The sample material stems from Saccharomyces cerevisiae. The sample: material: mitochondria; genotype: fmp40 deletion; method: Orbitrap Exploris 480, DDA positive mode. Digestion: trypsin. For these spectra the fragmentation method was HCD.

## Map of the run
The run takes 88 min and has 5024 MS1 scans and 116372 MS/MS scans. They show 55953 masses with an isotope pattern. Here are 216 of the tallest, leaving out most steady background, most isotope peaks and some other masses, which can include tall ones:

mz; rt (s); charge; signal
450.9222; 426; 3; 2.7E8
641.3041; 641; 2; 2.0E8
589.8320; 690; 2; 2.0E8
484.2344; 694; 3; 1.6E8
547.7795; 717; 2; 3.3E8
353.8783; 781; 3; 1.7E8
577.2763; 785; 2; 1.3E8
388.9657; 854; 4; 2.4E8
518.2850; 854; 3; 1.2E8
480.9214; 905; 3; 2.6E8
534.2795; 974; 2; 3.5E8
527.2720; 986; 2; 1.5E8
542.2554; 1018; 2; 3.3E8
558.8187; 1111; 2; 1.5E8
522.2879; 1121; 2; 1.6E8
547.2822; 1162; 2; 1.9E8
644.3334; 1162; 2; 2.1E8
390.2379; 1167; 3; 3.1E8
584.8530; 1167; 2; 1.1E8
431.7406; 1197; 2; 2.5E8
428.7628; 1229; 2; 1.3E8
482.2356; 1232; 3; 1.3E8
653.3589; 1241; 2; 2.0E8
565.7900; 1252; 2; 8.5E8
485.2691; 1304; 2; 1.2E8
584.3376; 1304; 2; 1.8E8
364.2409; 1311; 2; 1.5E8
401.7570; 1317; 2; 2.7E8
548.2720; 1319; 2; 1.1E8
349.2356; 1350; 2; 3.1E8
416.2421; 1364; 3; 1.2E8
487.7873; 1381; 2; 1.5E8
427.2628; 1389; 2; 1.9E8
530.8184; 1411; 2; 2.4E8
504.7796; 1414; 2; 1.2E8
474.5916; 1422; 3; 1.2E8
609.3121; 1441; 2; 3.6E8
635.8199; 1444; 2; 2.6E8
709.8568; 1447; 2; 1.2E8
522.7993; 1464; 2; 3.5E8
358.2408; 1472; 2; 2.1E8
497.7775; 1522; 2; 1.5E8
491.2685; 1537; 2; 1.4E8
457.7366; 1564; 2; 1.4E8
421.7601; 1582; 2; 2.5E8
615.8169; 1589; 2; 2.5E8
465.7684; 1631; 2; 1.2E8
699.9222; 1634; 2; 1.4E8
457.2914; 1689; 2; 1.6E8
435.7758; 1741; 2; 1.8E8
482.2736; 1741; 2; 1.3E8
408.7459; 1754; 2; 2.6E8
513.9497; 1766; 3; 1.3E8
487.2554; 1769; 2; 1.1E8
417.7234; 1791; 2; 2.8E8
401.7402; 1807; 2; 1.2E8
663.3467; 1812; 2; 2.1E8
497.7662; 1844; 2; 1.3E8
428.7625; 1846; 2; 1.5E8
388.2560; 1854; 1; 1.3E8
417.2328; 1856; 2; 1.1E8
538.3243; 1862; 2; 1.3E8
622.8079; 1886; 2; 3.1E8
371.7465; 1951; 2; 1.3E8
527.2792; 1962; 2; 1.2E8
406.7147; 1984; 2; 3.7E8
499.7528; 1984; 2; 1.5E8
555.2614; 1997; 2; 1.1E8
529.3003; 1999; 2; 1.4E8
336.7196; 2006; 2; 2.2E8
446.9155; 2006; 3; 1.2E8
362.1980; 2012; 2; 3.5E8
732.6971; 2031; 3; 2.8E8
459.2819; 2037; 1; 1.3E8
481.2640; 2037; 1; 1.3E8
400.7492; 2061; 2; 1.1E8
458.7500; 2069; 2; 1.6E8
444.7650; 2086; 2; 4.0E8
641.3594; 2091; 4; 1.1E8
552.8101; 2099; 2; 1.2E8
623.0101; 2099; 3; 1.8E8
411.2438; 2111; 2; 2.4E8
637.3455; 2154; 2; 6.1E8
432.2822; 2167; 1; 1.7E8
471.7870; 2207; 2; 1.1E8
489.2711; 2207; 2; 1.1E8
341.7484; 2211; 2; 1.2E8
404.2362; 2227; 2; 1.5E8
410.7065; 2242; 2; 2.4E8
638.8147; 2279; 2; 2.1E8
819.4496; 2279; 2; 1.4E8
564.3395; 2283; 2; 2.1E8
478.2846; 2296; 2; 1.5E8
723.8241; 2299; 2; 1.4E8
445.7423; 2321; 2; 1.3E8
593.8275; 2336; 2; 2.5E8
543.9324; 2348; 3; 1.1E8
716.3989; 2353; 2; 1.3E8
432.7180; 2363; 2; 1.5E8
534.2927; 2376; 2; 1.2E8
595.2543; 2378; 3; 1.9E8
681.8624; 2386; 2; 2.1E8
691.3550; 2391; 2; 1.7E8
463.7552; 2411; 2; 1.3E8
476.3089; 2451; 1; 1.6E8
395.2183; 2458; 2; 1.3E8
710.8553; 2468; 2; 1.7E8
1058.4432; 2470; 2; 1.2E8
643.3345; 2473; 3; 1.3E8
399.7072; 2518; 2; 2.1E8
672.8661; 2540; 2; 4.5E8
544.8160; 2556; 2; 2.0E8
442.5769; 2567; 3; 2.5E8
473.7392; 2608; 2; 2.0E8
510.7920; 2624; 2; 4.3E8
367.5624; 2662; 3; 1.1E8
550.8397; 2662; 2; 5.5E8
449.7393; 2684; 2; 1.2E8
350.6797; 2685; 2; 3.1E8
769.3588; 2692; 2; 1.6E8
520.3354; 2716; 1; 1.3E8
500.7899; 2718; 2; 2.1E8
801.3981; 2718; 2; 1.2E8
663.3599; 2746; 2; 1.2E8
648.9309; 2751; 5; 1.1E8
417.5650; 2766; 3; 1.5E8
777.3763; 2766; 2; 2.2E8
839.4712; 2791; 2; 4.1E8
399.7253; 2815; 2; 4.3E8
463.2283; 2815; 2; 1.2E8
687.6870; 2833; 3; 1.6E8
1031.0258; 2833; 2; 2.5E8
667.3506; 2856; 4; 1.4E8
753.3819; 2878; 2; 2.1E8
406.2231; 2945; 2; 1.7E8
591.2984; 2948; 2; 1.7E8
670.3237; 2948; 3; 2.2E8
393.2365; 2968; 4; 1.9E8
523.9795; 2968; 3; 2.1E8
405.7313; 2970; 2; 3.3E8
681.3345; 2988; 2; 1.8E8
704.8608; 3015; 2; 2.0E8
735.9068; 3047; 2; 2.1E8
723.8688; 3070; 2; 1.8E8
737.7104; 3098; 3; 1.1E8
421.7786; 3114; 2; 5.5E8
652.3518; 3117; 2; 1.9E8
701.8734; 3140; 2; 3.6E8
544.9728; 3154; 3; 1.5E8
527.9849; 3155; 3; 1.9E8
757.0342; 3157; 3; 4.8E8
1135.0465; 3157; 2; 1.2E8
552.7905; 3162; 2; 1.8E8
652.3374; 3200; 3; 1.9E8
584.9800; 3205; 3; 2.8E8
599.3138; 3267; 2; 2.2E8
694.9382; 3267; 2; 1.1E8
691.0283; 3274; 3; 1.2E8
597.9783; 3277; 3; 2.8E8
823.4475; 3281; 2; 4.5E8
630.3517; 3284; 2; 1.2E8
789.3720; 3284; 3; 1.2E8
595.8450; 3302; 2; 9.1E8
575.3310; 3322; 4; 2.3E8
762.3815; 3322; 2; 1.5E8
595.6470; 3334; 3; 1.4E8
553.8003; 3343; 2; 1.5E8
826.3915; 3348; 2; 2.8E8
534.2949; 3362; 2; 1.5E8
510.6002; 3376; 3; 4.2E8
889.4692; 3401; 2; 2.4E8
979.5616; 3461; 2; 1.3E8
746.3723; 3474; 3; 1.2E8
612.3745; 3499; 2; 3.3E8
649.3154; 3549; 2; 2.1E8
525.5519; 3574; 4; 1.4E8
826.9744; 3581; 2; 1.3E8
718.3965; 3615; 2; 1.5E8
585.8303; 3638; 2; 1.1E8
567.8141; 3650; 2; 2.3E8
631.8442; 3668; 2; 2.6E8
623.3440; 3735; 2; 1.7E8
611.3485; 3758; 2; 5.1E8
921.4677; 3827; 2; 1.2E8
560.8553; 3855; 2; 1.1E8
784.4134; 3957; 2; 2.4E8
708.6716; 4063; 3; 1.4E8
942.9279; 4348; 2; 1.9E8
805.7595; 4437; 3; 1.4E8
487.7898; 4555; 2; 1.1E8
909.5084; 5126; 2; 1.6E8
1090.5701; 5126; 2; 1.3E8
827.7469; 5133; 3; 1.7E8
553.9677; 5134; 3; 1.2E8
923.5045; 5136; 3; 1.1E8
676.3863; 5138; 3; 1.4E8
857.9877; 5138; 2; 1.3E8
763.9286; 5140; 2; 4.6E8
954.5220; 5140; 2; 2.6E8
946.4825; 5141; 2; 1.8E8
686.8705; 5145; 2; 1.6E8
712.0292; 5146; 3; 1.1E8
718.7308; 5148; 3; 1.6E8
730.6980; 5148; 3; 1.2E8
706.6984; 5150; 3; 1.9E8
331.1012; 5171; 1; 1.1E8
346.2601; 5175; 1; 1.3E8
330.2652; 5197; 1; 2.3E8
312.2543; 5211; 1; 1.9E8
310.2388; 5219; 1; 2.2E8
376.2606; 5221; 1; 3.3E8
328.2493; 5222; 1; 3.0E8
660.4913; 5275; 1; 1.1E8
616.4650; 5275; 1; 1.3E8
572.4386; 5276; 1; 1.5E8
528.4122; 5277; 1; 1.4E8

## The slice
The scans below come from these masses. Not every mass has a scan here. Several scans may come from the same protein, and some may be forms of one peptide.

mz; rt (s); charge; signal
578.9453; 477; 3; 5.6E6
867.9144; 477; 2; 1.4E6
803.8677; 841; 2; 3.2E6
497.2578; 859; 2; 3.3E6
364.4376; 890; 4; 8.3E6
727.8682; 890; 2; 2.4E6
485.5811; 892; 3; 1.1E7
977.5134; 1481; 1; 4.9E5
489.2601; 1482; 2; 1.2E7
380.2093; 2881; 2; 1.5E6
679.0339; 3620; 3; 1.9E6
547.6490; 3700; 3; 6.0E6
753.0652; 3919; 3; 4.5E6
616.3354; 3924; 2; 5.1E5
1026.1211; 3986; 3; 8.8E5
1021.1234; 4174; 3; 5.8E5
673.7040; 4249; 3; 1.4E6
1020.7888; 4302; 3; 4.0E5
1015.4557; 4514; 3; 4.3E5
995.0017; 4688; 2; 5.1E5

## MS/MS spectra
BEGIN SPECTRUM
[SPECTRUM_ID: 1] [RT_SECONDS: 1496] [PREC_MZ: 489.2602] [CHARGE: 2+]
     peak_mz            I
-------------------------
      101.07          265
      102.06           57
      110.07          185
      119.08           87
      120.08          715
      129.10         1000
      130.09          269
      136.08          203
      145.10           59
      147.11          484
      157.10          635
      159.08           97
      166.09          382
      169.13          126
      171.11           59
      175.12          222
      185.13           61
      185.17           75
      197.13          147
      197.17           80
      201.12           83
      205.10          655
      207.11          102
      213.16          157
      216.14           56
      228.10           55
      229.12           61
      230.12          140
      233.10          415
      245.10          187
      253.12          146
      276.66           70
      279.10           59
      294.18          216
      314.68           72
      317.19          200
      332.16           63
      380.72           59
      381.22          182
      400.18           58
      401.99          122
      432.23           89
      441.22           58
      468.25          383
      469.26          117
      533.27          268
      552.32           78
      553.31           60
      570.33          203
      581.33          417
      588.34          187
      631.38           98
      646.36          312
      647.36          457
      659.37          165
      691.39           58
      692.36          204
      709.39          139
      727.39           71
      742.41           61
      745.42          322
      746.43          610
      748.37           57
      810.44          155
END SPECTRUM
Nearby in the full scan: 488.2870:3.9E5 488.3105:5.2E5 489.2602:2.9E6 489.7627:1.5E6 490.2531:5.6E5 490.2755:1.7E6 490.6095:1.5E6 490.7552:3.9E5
First choice: TMVLTDAAR
Assignment confidence: 0.99
Runners-up: none close
From: Mitochondrial inner membrane i-AAA protease supercomplex subunit YME1 (YME1, P32795)
Marked peaks: 175.12 y1+ | 205.10 a2+ | 233.10 b2+ | 314.68 y6-H2O++ | 317.19 y3+ | 332.16 b3+ | 432.23 y4+ | 533.27 y5+ | 646.36 y6+ | 745.42 y7+

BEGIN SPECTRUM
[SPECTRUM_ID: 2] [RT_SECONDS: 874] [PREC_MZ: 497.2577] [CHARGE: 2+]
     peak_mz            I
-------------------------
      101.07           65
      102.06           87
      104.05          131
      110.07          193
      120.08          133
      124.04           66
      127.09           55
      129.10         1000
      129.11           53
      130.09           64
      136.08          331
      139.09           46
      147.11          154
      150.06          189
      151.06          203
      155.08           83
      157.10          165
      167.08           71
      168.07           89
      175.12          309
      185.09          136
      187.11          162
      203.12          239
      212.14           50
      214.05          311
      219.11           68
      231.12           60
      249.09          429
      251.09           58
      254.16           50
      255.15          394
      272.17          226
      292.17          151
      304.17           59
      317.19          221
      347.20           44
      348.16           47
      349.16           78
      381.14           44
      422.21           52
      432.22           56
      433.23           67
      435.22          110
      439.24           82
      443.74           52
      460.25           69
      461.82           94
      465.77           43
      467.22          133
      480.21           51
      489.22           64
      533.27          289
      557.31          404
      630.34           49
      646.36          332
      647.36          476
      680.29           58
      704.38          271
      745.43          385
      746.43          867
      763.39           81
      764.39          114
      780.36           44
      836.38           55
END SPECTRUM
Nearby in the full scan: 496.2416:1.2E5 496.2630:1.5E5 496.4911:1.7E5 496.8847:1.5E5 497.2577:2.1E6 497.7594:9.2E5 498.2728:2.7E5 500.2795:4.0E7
Relative to scan 1, the neutral mass is about 16.00 Da heavier. Shared peaks include that scan's y1+, y3+, y4+, y5+, y6+ and y7+. Shifted by that mass: scan 1's b2+ to 249.09, b3+ to 348.16.
First choice: TM[+15.9949]VLTDAAR
Assignment confidence: 0.99
Runners-up: none close
From: Mitochondrial inner membrane i-AAA protease supercomplex subunit YME1 (YME1, P32795)
Marked peaks: 104.05 immonium M | 129.11 immonium R | 175.12 y1+ | 185.09 b2-CH4SO+ | 249.09 b2+ | 317.19 y3+ | 348.16 b3+ | 432.22 y4+ | 533.27 y5+ | 646.36 y6+ | 745.43 y7+

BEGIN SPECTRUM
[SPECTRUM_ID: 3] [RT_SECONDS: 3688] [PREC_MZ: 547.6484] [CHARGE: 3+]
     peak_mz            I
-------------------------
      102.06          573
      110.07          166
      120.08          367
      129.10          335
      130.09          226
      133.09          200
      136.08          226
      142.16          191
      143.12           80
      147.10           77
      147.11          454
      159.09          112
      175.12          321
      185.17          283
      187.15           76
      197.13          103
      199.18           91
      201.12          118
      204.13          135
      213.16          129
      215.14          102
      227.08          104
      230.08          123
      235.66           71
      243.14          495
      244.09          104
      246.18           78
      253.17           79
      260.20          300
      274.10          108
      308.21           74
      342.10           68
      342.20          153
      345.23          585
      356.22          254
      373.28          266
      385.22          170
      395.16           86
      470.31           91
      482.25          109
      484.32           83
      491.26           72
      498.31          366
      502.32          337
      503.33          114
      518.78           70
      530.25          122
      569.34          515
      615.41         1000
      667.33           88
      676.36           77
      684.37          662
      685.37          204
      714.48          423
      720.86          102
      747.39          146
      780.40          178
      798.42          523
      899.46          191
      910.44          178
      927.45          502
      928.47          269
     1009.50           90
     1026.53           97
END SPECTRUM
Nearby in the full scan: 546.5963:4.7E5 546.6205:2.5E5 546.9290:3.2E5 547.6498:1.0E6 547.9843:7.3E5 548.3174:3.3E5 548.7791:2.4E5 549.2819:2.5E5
First choice: IRDIADNEVIELLK
Assignment confidence: 0.99
Runners-up: none close
From: Mitochondrial inner membrane i-AAA protease supercomplex subunit YME1 (YME1, P32795)
Marked peaks: 102.06 immonium E | 129.10 y1-H2O+ | 130.09 y1-NH3+ | 147.11 y1+ | 185.17 int(VI-CO) | 187.15 y3++ | 213.16 int(VI) | 215.14 int(IE-CO) | 230.08 int(DN) | 243.14 int(IE) | 244.09 int(NE) | 253.17 b2-NH3+ | 260.20 y2+ | 308.21 y5++ | 342.20 int(EVI) | 356.22 int(IEL) | 373.28 y3+ | 385.22 b3+ | 470.31 a4+ | 484.32 y4-H2O+ | 498.31 b4+ | 502.32 y4+ | 569.34 b5+ | 615.41 y5+ | 684.37 b6+ | 714.48 y6+ | 780.40 b7-H2O+ | 798.42 b7+ | 899.46 a8+ | 910.44 b8-NH3+ | 927.45 b8+ | 1009.50 b9-NH3+ | 1026.53 b9+

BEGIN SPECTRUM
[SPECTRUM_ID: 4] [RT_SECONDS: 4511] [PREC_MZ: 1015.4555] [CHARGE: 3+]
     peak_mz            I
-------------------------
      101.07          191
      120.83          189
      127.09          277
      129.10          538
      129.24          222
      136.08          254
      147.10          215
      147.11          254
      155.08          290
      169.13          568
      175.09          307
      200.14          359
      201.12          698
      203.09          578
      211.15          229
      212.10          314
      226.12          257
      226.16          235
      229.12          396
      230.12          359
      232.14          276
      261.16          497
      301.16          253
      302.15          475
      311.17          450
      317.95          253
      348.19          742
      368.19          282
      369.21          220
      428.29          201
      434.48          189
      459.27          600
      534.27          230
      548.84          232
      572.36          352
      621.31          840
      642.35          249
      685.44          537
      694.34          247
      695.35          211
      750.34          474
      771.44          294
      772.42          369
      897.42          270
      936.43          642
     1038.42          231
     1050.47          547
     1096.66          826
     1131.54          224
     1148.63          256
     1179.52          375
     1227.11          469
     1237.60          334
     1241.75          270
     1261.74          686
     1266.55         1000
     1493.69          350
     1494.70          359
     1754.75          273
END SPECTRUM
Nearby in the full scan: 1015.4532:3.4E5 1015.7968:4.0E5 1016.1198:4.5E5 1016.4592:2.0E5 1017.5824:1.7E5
First choice: AMVTQYGMSDDVGPVNLSENWESWSNK
Assignment confidence: 0.99
Runners-up: none close
From: Mitochondrial inner membrane i-AAA protease supercomplex subunit YME1 (YME1, P32795)
Marked peaks: 101.07 immonium Q | 129.10 y1-H2O+ | 136.08 immonium Y | 147.11 y1+ | 175.09 a2+ | 203.09 b2+ | 261.16 y2+ | 302.15 b3+ | 311.17 int(PVN) | 348.19 y3+ | 368.19 int(GPVN) | 534.27 y4+ | 621.31 y5+ | 694.34 b6+ | 750.34 y6+ | 936.43 y7+ | 1050.47 y8+ | 1179.52 y9+ | 1266.55 y10+ | 1493.69 y12+ | 1494.70 y12+ iso1

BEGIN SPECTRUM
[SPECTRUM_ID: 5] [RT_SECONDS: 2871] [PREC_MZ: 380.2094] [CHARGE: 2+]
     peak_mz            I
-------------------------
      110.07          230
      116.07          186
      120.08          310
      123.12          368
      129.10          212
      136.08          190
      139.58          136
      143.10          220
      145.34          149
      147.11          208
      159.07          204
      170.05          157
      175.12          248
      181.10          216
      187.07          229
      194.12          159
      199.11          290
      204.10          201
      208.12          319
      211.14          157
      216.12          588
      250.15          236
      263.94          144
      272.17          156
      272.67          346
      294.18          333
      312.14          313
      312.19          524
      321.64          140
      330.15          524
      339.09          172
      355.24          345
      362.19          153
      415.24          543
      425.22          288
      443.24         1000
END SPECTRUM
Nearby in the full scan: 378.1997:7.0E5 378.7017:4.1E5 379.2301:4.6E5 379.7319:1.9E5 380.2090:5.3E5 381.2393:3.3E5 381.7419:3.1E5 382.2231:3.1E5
First choice: IPTMLNA
Assignment confidence: 0.85
Runners-up: none close
From: Mitochondrial inner membrane i-AAA protease supercomplex subunit YME1 (YME1, P32795)
Marked peaks: 187.07 y2-NH3+ | 204.10 y2+ | 211.14 b2+ | 294.18 b3-H2O+ | 312.19 b3+ | 415.24 a4+ | 425.22 b4-H2O+ | 443.24 b4+

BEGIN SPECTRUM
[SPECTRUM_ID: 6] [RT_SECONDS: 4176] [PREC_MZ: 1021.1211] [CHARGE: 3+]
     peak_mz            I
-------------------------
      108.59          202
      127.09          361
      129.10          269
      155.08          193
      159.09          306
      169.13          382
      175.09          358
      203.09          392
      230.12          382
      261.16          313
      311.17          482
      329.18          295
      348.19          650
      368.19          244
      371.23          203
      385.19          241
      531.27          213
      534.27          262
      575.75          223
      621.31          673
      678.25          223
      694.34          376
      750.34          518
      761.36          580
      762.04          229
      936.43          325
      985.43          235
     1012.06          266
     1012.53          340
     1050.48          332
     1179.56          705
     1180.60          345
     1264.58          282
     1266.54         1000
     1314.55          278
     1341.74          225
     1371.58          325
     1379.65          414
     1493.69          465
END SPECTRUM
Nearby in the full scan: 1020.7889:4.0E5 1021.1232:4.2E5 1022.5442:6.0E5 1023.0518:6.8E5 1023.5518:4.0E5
First choice: AMVTQYGM[+15.9949]SDDVGPVNLSENWESWSNK as its M+1 isotope
Assignment confidence: 0.98
Runners-up: none close
From: Mitochondrial inner membrane i-AAA protease supercomplex subunit YME1 (YME1, P32795)
Marked peaks: 127.09 int(GP-CO) | 129.10 y1-H2O+ | 155.08 int(GP) | 159.09 immonium W | 175.09 a2+ | 203.09 b2+ | 230.12 int(TQ) | 261.16 y2+ | 311.17 int(PVN) | 329.18 int(VTQ) | 348.19 y3+ | 385.19 b4-H2O+ | 531.27 b5+ | 534.27 y4+ | 621.31 y5+ | 694.34 b6+ | 750.34 y6+ | 936.43 y7+ | 985.43 b9+ | 1050.48 y8+ | 1266.54 y10+ | 1314.55 b12+ | 1371.58 b13+ | 1379.65 y11+ | 1493.69 y12+

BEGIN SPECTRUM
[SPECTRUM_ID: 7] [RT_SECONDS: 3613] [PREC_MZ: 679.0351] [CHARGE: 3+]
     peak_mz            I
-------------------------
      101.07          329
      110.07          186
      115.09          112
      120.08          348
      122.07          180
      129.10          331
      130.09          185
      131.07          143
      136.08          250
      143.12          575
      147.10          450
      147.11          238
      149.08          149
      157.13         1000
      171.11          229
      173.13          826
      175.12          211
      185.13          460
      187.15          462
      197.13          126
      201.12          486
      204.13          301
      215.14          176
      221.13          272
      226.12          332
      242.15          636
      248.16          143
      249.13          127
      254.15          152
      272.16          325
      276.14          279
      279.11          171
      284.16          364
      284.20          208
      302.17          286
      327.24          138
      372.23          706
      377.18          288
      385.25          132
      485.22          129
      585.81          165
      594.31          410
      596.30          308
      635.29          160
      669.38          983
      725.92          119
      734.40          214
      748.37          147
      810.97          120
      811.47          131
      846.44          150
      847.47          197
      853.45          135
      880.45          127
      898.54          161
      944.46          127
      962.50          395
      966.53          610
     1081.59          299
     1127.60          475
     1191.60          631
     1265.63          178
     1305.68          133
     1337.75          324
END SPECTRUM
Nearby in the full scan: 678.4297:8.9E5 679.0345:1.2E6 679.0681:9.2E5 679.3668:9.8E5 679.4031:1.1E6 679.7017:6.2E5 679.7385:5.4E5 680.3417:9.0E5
First choice: ALGITFQLPEM[+15.9949]DKVDITK
Assignment confidence: 0.90
Runners-up: none close
From: Mitochondrial inner membrane i-AAA protease supercomplex subunit YME1 (YME1, P32795)
Marked peaks: 101.07 immonium Q | 120.08 immonium F | 129.10 y1-H2O+ | 130.09 y1-NH3+ | 147.11 y1+ | 157.13 a2+ | 185.13 b2+ | 242.15 b3+ | 248.16 y2+ | 254.15 int(GIT-H2O) | 272.16 int(GIT) | 284.20 int(LGI) | 377.18 int(TFQ) | 385.25 int(LGIT) | 596.30 y10++ | 1127.60 y10-CH4SO+ | 1191.60 y10+
Probably mixed in: GIPQTLLNEMGGK (2+), giving 171.11 b2+ | 204.13 y2+ | 635.29 y6+ | 748.37 y7+ | 962.50 y9+ | 966.53 b9+

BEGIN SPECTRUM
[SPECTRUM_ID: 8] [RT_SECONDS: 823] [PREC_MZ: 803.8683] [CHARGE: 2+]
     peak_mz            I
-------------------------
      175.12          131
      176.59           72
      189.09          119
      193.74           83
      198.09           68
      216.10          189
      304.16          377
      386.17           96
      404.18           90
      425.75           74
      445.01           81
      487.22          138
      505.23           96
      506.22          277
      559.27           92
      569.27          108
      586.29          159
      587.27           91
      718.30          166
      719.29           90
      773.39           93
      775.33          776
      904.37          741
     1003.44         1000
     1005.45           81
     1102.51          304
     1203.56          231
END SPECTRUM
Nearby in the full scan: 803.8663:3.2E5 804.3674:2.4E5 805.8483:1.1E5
First choice: TSTNTVVEGPDSDER
Assignment confidence: 0.99
Runners-up: none close
From: Mitochondrial inner membrane i-AAA protease supercomplex subunit YME1 (YME1, P32795)
Marked peaks: 175.12 y1+ | 189.09 b2+ | 198.09 int(TN-H2O) | 216.10 int(TN) | 304.16 y2+ | 386.17 b4-H2O+ | 404.18 b4+ | 487.22 b5-H2O+ | 505.23 b5+ | 506.22 y4+ | 586.29 b6-H2O+ | 587.27 b6-NH3+ | 718.30 y6+ | 775.33 y7+ | 904.37 y8+ | 1003.44 y9+ | 1102.51 y10+ | 1203.56 y11+

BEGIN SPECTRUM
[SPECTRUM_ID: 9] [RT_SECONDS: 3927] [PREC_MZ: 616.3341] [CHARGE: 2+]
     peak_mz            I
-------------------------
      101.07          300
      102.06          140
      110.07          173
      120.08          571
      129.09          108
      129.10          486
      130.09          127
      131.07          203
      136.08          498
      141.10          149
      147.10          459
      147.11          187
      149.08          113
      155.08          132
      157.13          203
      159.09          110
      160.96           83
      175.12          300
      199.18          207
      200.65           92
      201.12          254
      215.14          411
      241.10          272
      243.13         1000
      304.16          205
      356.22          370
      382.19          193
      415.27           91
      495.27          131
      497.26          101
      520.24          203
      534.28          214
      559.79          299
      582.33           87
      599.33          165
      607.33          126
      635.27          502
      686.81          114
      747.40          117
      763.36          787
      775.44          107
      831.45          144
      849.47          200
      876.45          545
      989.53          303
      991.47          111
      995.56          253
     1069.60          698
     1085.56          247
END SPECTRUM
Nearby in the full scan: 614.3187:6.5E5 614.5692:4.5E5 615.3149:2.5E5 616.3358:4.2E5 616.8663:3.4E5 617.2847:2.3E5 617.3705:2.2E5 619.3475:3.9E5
First choice: IELLKDSEER
Assignment confidence: 0.99
Runners-up: none close
From: Mitochondrial inner membrane i-AAA protease supercomplex subunit YME1 (YME1, P32795)
Marked peaks: 102.06 immonium E | 175.12 y1+ | 215.14 a2+ | 243.13 b2+ | 304.16 y2+ | 356.22 b3+ | 382.19 y6++ | 495.27 y8++ | 520.24 y4+ | 559.79 y9++ | 607.33 parent-H2O++ | 635.27 y5+ | 763.36 y6+ | 876.45 y7+ | 989.53 y8+

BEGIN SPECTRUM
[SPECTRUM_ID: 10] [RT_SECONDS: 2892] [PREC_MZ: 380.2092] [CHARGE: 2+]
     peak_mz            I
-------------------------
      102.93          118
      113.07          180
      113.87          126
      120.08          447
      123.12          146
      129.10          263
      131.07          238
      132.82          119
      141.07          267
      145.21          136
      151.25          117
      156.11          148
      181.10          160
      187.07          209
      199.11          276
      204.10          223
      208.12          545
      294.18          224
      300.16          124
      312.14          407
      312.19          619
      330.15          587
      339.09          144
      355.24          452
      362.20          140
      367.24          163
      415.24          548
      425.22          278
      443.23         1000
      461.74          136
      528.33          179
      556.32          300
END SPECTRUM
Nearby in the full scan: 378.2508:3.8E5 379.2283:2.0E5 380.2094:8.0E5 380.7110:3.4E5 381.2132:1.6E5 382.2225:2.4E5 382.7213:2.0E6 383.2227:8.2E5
Same precursor as scan 5 and at about the same time. Recurring here: that scan's b3+, b4+ and y2+.
First choice: IPTMLNA
Assignment confidence: 0.80
Runners-up: none close
From: Mitochondrial inner membrane i-AAA protease supercomplex subunit YME1 (YME1, P32795), if the peptide is right
Marked peaks: 187.07 y2-NH3+ | 204.10 y2+ | 294.18 b3-H2O+ | 300.16 y3-NH3+ | 312.14 int(PTM-H2O) | 312.19 b3+ | 330.15 int(PTM) | 425.22 b4-H2O+ | 443.23 b4+ | 556.32 b5+

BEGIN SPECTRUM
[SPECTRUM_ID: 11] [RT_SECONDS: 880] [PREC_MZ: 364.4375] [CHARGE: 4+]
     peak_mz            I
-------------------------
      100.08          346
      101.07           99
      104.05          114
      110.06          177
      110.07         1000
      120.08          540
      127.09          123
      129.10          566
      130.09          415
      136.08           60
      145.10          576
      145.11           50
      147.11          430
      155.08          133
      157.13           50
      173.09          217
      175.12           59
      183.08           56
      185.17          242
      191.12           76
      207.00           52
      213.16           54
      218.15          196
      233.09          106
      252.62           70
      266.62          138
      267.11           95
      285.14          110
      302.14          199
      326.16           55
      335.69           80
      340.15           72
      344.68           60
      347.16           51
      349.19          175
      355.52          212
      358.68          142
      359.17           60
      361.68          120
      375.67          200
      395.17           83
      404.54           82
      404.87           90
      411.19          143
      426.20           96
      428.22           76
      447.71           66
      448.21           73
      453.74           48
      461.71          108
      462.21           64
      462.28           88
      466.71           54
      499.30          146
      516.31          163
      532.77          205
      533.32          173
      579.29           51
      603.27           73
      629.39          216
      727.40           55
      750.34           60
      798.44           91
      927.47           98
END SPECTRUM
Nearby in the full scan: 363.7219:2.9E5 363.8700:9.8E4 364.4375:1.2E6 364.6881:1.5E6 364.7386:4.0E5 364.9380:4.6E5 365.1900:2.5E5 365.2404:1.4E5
First choice: ATAFHEAGHAIMAK
Assignment confidence: 0.99
Runners-up: none close
From: Mitochondrial inner membrane i-AAA protease supercomplex subunit YME1 (YME1, P32795)
Marked peaks: 104.05 immonium M | 110.07 immonium H | 120.08 immonium F | 129.10 y1-H2O+ | 130.09 y1-NH3+ | 145.10 a2+ | 147.11 y1+ | 155.08 b2-H2O+ | 173.09 b2+ | 218.15 y2+ | 267.11 int(HE) | 285.14 int(FH) | 335.69 y6++ | 349.19 y3+ | 355.52 y10+++ | 395.17 int(HEAG) | 404.54 y11+++ | 404.87 y11+++ iso1 | 428.22 y12+++ | 461.71 b9++ | 532.77 y10++ | 727.40 y7+ | 798.44 y8+ | 927.47 y9+

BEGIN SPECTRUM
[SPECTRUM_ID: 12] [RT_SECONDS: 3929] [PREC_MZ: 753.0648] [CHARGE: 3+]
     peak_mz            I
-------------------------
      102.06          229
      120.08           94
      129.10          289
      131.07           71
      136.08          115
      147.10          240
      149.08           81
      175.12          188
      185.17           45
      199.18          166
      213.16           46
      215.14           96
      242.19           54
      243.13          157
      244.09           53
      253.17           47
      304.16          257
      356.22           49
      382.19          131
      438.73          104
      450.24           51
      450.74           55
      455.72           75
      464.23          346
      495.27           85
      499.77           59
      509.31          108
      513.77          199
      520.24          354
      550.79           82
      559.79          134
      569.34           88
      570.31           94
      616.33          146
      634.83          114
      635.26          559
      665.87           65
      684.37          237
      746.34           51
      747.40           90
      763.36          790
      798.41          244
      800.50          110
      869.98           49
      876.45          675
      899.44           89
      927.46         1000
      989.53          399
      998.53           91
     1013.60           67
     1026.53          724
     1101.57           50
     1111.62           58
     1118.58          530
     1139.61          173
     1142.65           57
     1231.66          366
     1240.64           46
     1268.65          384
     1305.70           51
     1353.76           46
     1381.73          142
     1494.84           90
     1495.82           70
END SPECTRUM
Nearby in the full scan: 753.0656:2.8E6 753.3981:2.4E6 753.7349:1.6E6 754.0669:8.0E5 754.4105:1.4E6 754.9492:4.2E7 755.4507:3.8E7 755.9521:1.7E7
Relative to scan 3, this peptide measures about 616.25 Da heavier. The peaks in common include scan 3's b5+, b6+, b7+, b8+ and b9+. Shifted by that mass, divided by the ion's charge: that scan's y1+ to 763.36 (y6+ here), y2+ to 876.45 (y7+ here), y3+ to 989.53 (y8+ here), y3++ to 495.27 (y8++ here), y4+ to 1118.58 (y9+ here).
First choice: IRDIADNEVIELLKDSEER
Assignment confidence: 0.99
Runners-up: none close
From: Mitochondrial inner membrane i-AAA protease supercomplex subunit YME1 (YME1, P32795)
Marked peaks: 102.06 immonium E | 175.12 y1+ | 185.17 int(VI-CO) | 213.16 int(VI) | 215.14 int(IE-CO) | 242.19 int(LK) | 243.13 int(IE) | 244.09 int(NE) | 253.17 b2-NH3+ | 304.16 y2+ | 356.22 int(IEL) | 382.19 y6++ | 438.73 y7++ | 455.72 b8-NH3++ | 464.23 b8++ | 495.27 y8++ | 513.77 b9++ | 520.24 y4+ | 550.79 y9-H2O++ | 559.79 y9++ | 569.34 b5+ | 570.31 b10++ | 616.33 y10++ | 634.83 b11++ | 635.26 y5+ | 665.87 y11++ | 684.37 b6+ | 746.34 y6-NH3+ | 747.40 parent-NH3+++ | 763.36 y6+ | 798.41 b7+ | 876.45 y7+ | 927.46 b8+ | 989.53 y8+ | 998.53 a9+ | 1026.53 b9+ | 1111.62 a10+ | 1118.58 y9+ | 1139.61 b10+ | 1231.66 y10+ | 1268.65 b11+

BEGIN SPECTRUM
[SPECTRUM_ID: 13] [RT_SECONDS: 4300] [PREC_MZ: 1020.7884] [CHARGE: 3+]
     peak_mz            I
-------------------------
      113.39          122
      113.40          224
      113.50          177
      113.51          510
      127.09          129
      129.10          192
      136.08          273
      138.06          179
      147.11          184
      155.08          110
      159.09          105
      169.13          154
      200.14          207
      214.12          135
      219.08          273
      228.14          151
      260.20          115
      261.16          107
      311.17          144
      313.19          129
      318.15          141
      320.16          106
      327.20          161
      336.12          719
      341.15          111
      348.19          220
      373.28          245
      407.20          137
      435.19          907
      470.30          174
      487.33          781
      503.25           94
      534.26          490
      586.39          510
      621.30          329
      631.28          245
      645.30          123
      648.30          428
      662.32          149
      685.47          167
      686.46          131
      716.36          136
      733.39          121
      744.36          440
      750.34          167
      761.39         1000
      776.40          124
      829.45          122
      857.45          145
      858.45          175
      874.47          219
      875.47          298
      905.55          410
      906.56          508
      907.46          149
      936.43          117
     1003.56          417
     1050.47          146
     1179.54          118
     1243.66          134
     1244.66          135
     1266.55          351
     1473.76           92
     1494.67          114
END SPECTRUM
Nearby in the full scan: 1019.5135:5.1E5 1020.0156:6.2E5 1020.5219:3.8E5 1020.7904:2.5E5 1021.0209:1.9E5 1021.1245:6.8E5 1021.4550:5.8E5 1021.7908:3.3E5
Against scan 4, the neutral mass is about 16.00 Da heavier. The peaks in common include scan 4's y1+, y2+, y3+, y5+, y6+, y7+, y8+ and y10+. Moved by the same mass: that scan's b2+ to 219.08, b3+ to 318.15.
First choice: AM[+15.9949]VTQYGMSDDVGPVNLSENWESWSNK
Assignment confidence: 0.90
Runners-up: none close
From: Mitochondrial inner membrane i-AAA protease supercomplex subunit YME1 (YME1, P32795)
Marked peaks: 129.10 y1-H2O+ | 136.08 immonium Y | 147.11 y1+ | 155.08 b2-CH4SO+ | 159.09 immonium W | 219.08 b2+ | 261.16 y2+ | 318.15 b3+ | 348.19 y3+ | 621.30 y5+ | 750.34 y6+ | 936.43 y7+ | 1050.47 y8+ | 1266.55 y10+

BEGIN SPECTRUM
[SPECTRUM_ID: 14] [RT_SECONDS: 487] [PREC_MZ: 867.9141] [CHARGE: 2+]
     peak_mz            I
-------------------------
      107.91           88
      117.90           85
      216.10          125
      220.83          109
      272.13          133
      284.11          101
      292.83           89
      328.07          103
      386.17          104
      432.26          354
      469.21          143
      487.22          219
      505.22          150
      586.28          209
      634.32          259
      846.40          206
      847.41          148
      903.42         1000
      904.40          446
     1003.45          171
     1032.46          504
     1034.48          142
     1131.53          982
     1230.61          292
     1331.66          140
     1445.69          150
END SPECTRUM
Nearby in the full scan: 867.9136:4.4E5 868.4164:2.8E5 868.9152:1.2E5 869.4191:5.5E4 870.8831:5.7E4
Against scan 8, the neutral mass is about 128.09 Da heavier. Shared peaks include that scan's b5+. Shifted by that mass: that scan's y2+ to 432.26 (y3+ here), y4+ to 634.32 (y5+ here), y6+ to 846.40 (y7+ here), y7+ to 903.42 (y8+ here), y8+ to 1032.46 (y9+ here).
First choice: TSTNTVVEGPDSDERK
Assignment confidence: 0.99
Runners-up: none close
From: Mitochondrial inner membrane i-AAA protease supercomplex subunit YME1 (YME1, P32795)
Marked peaks: 216.10 int(TN) | 272.13 b3-H2O+ | 386.17 b4-H2O+ | 432.26 y3+ | 487.22 b5-H2O+ | 505.22 b5+ | 586.28 b6-H2O+ | 634.32 y5+ | 846.40 y7+ | 903.42 y8+ | 1032.46 y9+ | 1131.53 y10+ | 1230.61 y11+ | 1331.66 y12+ | 1445.69 y13+

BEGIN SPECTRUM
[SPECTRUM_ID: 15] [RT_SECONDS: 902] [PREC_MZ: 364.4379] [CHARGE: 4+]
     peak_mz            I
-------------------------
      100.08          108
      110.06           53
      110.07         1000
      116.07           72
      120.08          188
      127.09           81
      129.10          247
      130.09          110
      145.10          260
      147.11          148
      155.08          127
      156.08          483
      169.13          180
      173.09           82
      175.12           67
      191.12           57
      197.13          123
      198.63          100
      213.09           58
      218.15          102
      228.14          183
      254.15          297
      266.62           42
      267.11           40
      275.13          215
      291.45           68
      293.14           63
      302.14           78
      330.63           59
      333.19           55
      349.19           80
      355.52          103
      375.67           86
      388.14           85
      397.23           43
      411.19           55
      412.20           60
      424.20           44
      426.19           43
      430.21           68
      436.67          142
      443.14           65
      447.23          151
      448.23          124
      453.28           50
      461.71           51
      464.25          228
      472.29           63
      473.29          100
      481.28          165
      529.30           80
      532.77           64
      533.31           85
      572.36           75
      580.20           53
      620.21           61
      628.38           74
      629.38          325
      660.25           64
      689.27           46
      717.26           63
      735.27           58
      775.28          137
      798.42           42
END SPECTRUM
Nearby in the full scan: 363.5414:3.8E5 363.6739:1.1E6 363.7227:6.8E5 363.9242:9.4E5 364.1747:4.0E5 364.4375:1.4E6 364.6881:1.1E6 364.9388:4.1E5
Same precursor as scan 11 and at about the same time. Shared peaks include scan 11's b2+, b9++, y1+, y2+, y3+, y8+, y10++ and y10+++.
First choice: ATAFHEAGHAIMAK
Assignment confidence: 0.99
Runners-up: none close
From: Mitochondrial inner membrane i-AAA protease supercomplex subunit YME1 (YME1, P32795)
Marked peaks: 110.07 immonium H | 120.08 immonium F | 129.10 y1-H2O+ | 130.09 y1-NH3+ | 145.10 a2+ | 147.11 y1+ | 155.08 b2-H2O+ | 173.09 b2+ | 218.15 y2+ | 349.19 y3+ | 355.52 y10+++ | 461.71 b9++ | 532.77 y10++ | 533.31 y5+ | 798.42 y8+

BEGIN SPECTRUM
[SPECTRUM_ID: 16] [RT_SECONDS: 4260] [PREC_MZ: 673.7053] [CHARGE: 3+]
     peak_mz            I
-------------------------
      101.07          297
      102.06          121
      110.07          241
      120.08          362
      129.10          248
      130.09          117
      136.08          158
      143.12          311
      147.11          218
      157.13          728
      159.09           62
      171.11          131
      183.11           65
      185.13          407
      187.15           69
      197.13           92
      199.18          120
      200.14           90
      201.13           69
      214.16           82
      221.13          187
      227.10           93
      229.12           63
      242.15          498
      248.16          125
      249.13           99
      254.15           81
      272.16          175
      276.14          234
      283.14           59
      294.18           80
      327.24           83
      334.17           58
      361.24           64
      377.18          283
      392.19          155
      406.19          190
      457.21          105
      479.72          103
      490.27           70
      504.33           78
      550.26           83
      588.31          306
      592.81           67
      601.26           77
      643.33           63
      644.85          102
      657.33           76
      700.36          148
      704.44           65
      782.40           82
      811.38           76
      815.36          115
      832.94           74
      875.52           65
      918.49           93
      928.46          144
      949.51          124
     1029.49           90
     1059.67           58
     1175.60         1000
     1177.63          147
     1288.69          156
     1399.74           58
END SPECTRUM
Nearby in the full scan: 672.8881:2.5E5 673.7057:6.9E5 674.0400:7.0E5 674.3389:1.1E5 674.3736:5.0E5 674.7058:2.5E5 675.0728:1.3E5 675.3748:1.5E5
Compared with scan 7, this peptide measures about 15.99 Da lighter. Recurring here: that scan's b2+, b3+, y1+ and y2+. Shifted by that mass, divided by the ion's charge: scan 7's y10+ to 1175.60, y10++ to 588.31.
First choice: ALGITFQLPEMDKVDITK
Assignment confidence: 0.99
Runners-up: none close
From: Mitochondrial inner membrane i-AAA protease supercomplex subunit YME1 (YME1, P32795)
Marked peaks: 101.07 immonium Q | 102.06 immonium E | 120.08 immonium F | 129.10 y1-H2O+ | 130.09 y1-NH3+ | 143.12 int(LG-CO) | 147.11 y1+ | 157.13 a2+ | 171.11 int(LG) | 185.13 b2+ | 201.13 int(DI-CO) | 214.16 a3+ | 221.13 int(TF-CO) | 227.10 int(PE) | 229.12 int(DI) | 242.15 b3+ | 248.16 y2+ | 249.13 int(TF) | 254.15 int(GIT-H2O) | 272.16 int(GIT) | 276.14 int(FQ) | 377.18 int(TFQ) | 490.27 int(ITFQ) | 588.31 y10++ | 601.26 int(PEMDK) | 644.85 y11++ | 700.36 y12-NH3++ | 782.40 y13++ | 832.94 y14++ | 949.51 y8+ | 1175.60 y10+ | 1288.69 y11+

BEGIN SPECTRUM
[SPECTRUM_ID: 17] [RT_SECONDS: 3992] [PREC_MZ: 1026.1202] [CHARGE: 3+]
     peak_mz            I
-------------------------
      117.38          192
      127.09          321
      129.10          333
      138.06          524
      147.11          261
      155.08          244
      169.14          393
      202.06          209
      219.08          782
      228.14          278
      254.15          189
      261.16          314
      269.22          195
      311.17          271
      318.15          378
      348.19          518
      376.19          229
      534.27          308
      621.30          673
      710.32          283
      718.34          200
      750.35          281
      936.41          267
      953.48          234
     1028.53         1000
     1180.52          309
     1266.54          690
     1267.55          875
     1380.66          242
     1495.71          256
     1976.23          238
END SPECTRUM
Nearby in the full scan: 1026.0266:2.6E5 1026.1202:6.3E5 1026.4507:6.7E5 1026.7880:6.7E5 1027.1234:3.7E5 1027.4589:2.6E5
Compared with scan 13, the neutral mass is about 16.00 Da heavier. The peaks in common include that scan's b2+, b3+, y1+, y2+, y3+, y5+, y6+ and y10+.
First choice: AM[+15.9949]VTQYGM[+15.9949]SDDVGPVNLSENWESWSNK
Assignment confidence: 0.90
Runners-up: none close
From: Mitochondrial inner membrane i-AAA protease supercomplex subunit YME1 (YME1, P32795)
Marked peaks: 129.10 y1-H2O+ | 147.11 y1+ | 155.08 b2-CH4SO+ | 219.08 b2+ | 228.14 int(NL) | 254.15 b3-CH4SO+ | 261.16 y2+ | 311.17 int(PVN) | 318.15 b3+ | 348.19 y3+ | 534.27 y4+ | 621.30 y5+ | 710.32 b6+ | 750.35 y6+ | 1266.54 y10+ | 1267.55 y10+ iso1

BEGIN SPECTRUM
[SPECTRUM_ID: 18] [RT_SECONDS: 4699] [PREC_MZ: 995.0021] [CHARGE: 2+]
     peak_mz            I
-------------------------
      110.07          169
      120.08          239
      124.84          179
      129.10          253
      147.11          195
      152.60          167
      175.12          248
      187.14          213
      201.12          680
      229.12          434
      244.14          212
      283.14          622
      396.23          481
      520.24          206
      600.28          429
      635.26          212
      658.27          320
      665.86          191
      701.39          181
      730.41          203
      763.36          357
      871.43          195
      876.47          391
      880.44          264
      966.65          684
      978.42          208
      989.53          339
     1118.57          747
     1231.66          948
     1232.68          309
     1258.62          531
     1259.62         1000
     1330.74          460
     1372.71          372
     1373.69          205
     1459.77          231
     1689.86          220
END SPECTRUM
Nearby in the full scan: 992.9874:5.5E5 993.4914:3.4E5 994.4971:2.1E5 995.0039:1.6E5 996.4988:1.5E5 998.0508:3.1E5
First choice: DIADNEVIELLKDSEER as its M+1 isotope
Assignment confidence: 0.99
Runners-up: none close
From: Mitochondrial inner membrane i-AAA protease supercomplex subunit YME1 (YME1, P32795)
Marked peaks: 175.12 y1+ | 201.12 a2+ | 229.12 b2+ | 520.24 y4+ | 635.26 y5+ | 658.27 b6+ | 665.86 y11++ | 763.36 y6+ | 880.44 y15++ | 989.53 y8+ | 1118.57 y9+ | 1231.66 y10+ | 1330.74 y11+ | 1459.77 y12+

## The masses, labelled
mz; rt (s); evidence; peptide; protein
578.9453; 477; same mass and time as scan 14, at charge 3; TSTNTVVEGPDSDERK; YME1
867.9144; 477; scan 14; TSTNTVVEGPDSDERK; YME1
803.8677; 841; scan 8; TSTNTVVEGPDSDER; YME1
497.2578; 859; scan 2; TM[+15.9949]VLTDAAR; YME1
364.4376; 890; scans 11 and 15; ATAFHEAGHAIMAK; YME1
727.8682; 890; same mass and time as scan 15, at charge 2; ATAFHEAGHAIMAK; YME1
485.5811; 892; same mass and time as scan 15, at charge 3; ATAFHEAGHAIMAK; YME1
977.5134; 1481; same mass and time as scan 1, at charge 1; TMVLTDAAR; YME1
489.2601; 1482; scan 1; TMVLTDAAR; YME1
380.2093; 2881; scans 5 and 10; IPTMLNA; YME1
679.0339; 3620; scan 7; ALGITFQLPEM[+15.9949]DKVDITK; YME1
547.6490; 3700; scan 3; IRDIADNEVIELLK; YME1
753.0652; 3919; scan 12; IRDIADNEVIELLKDSEER; YME1
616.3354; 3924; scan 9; IELLKDSEER; YME1
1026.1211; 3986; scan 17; AM[+15.9949]VTQYGM[+15.9949]SDDVGPVNLSENWESWSNK; YME1
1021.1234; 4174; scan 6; AMVTQYGM[+15.9949]SDDVGPVNLSENWESWSNK as its M+1 isotope; YME1
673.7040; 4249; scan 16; ALGITFQLPEMDKVDITK; YME1
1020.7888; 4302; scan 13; AM[+15.9949]VTQYGMSDDVGPVNLSENWESWSNK; YME1
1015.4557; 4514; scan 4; AMVTQYGMSDDVGPVNLSENWESWSNK; YME1
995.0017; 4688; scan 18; DIADNEVIELLKDSEER as its M+1 isotope; YME1

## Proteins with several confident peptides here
- Scans 1, 2, 3, 4, 5, 6, 7, 8, 9, 11, 12, 13, 14, 15, 16, 17 and 18: 11 peptides of Mitochondrial inner membrane i-AAA protease supercomplex subunit YME1 (YME1, P32795). These scans cover residues 526-534, 536-549, 568-585, 628-673, 717-732 and 741-747 of its 747 residues. Scan 10 may belong here too.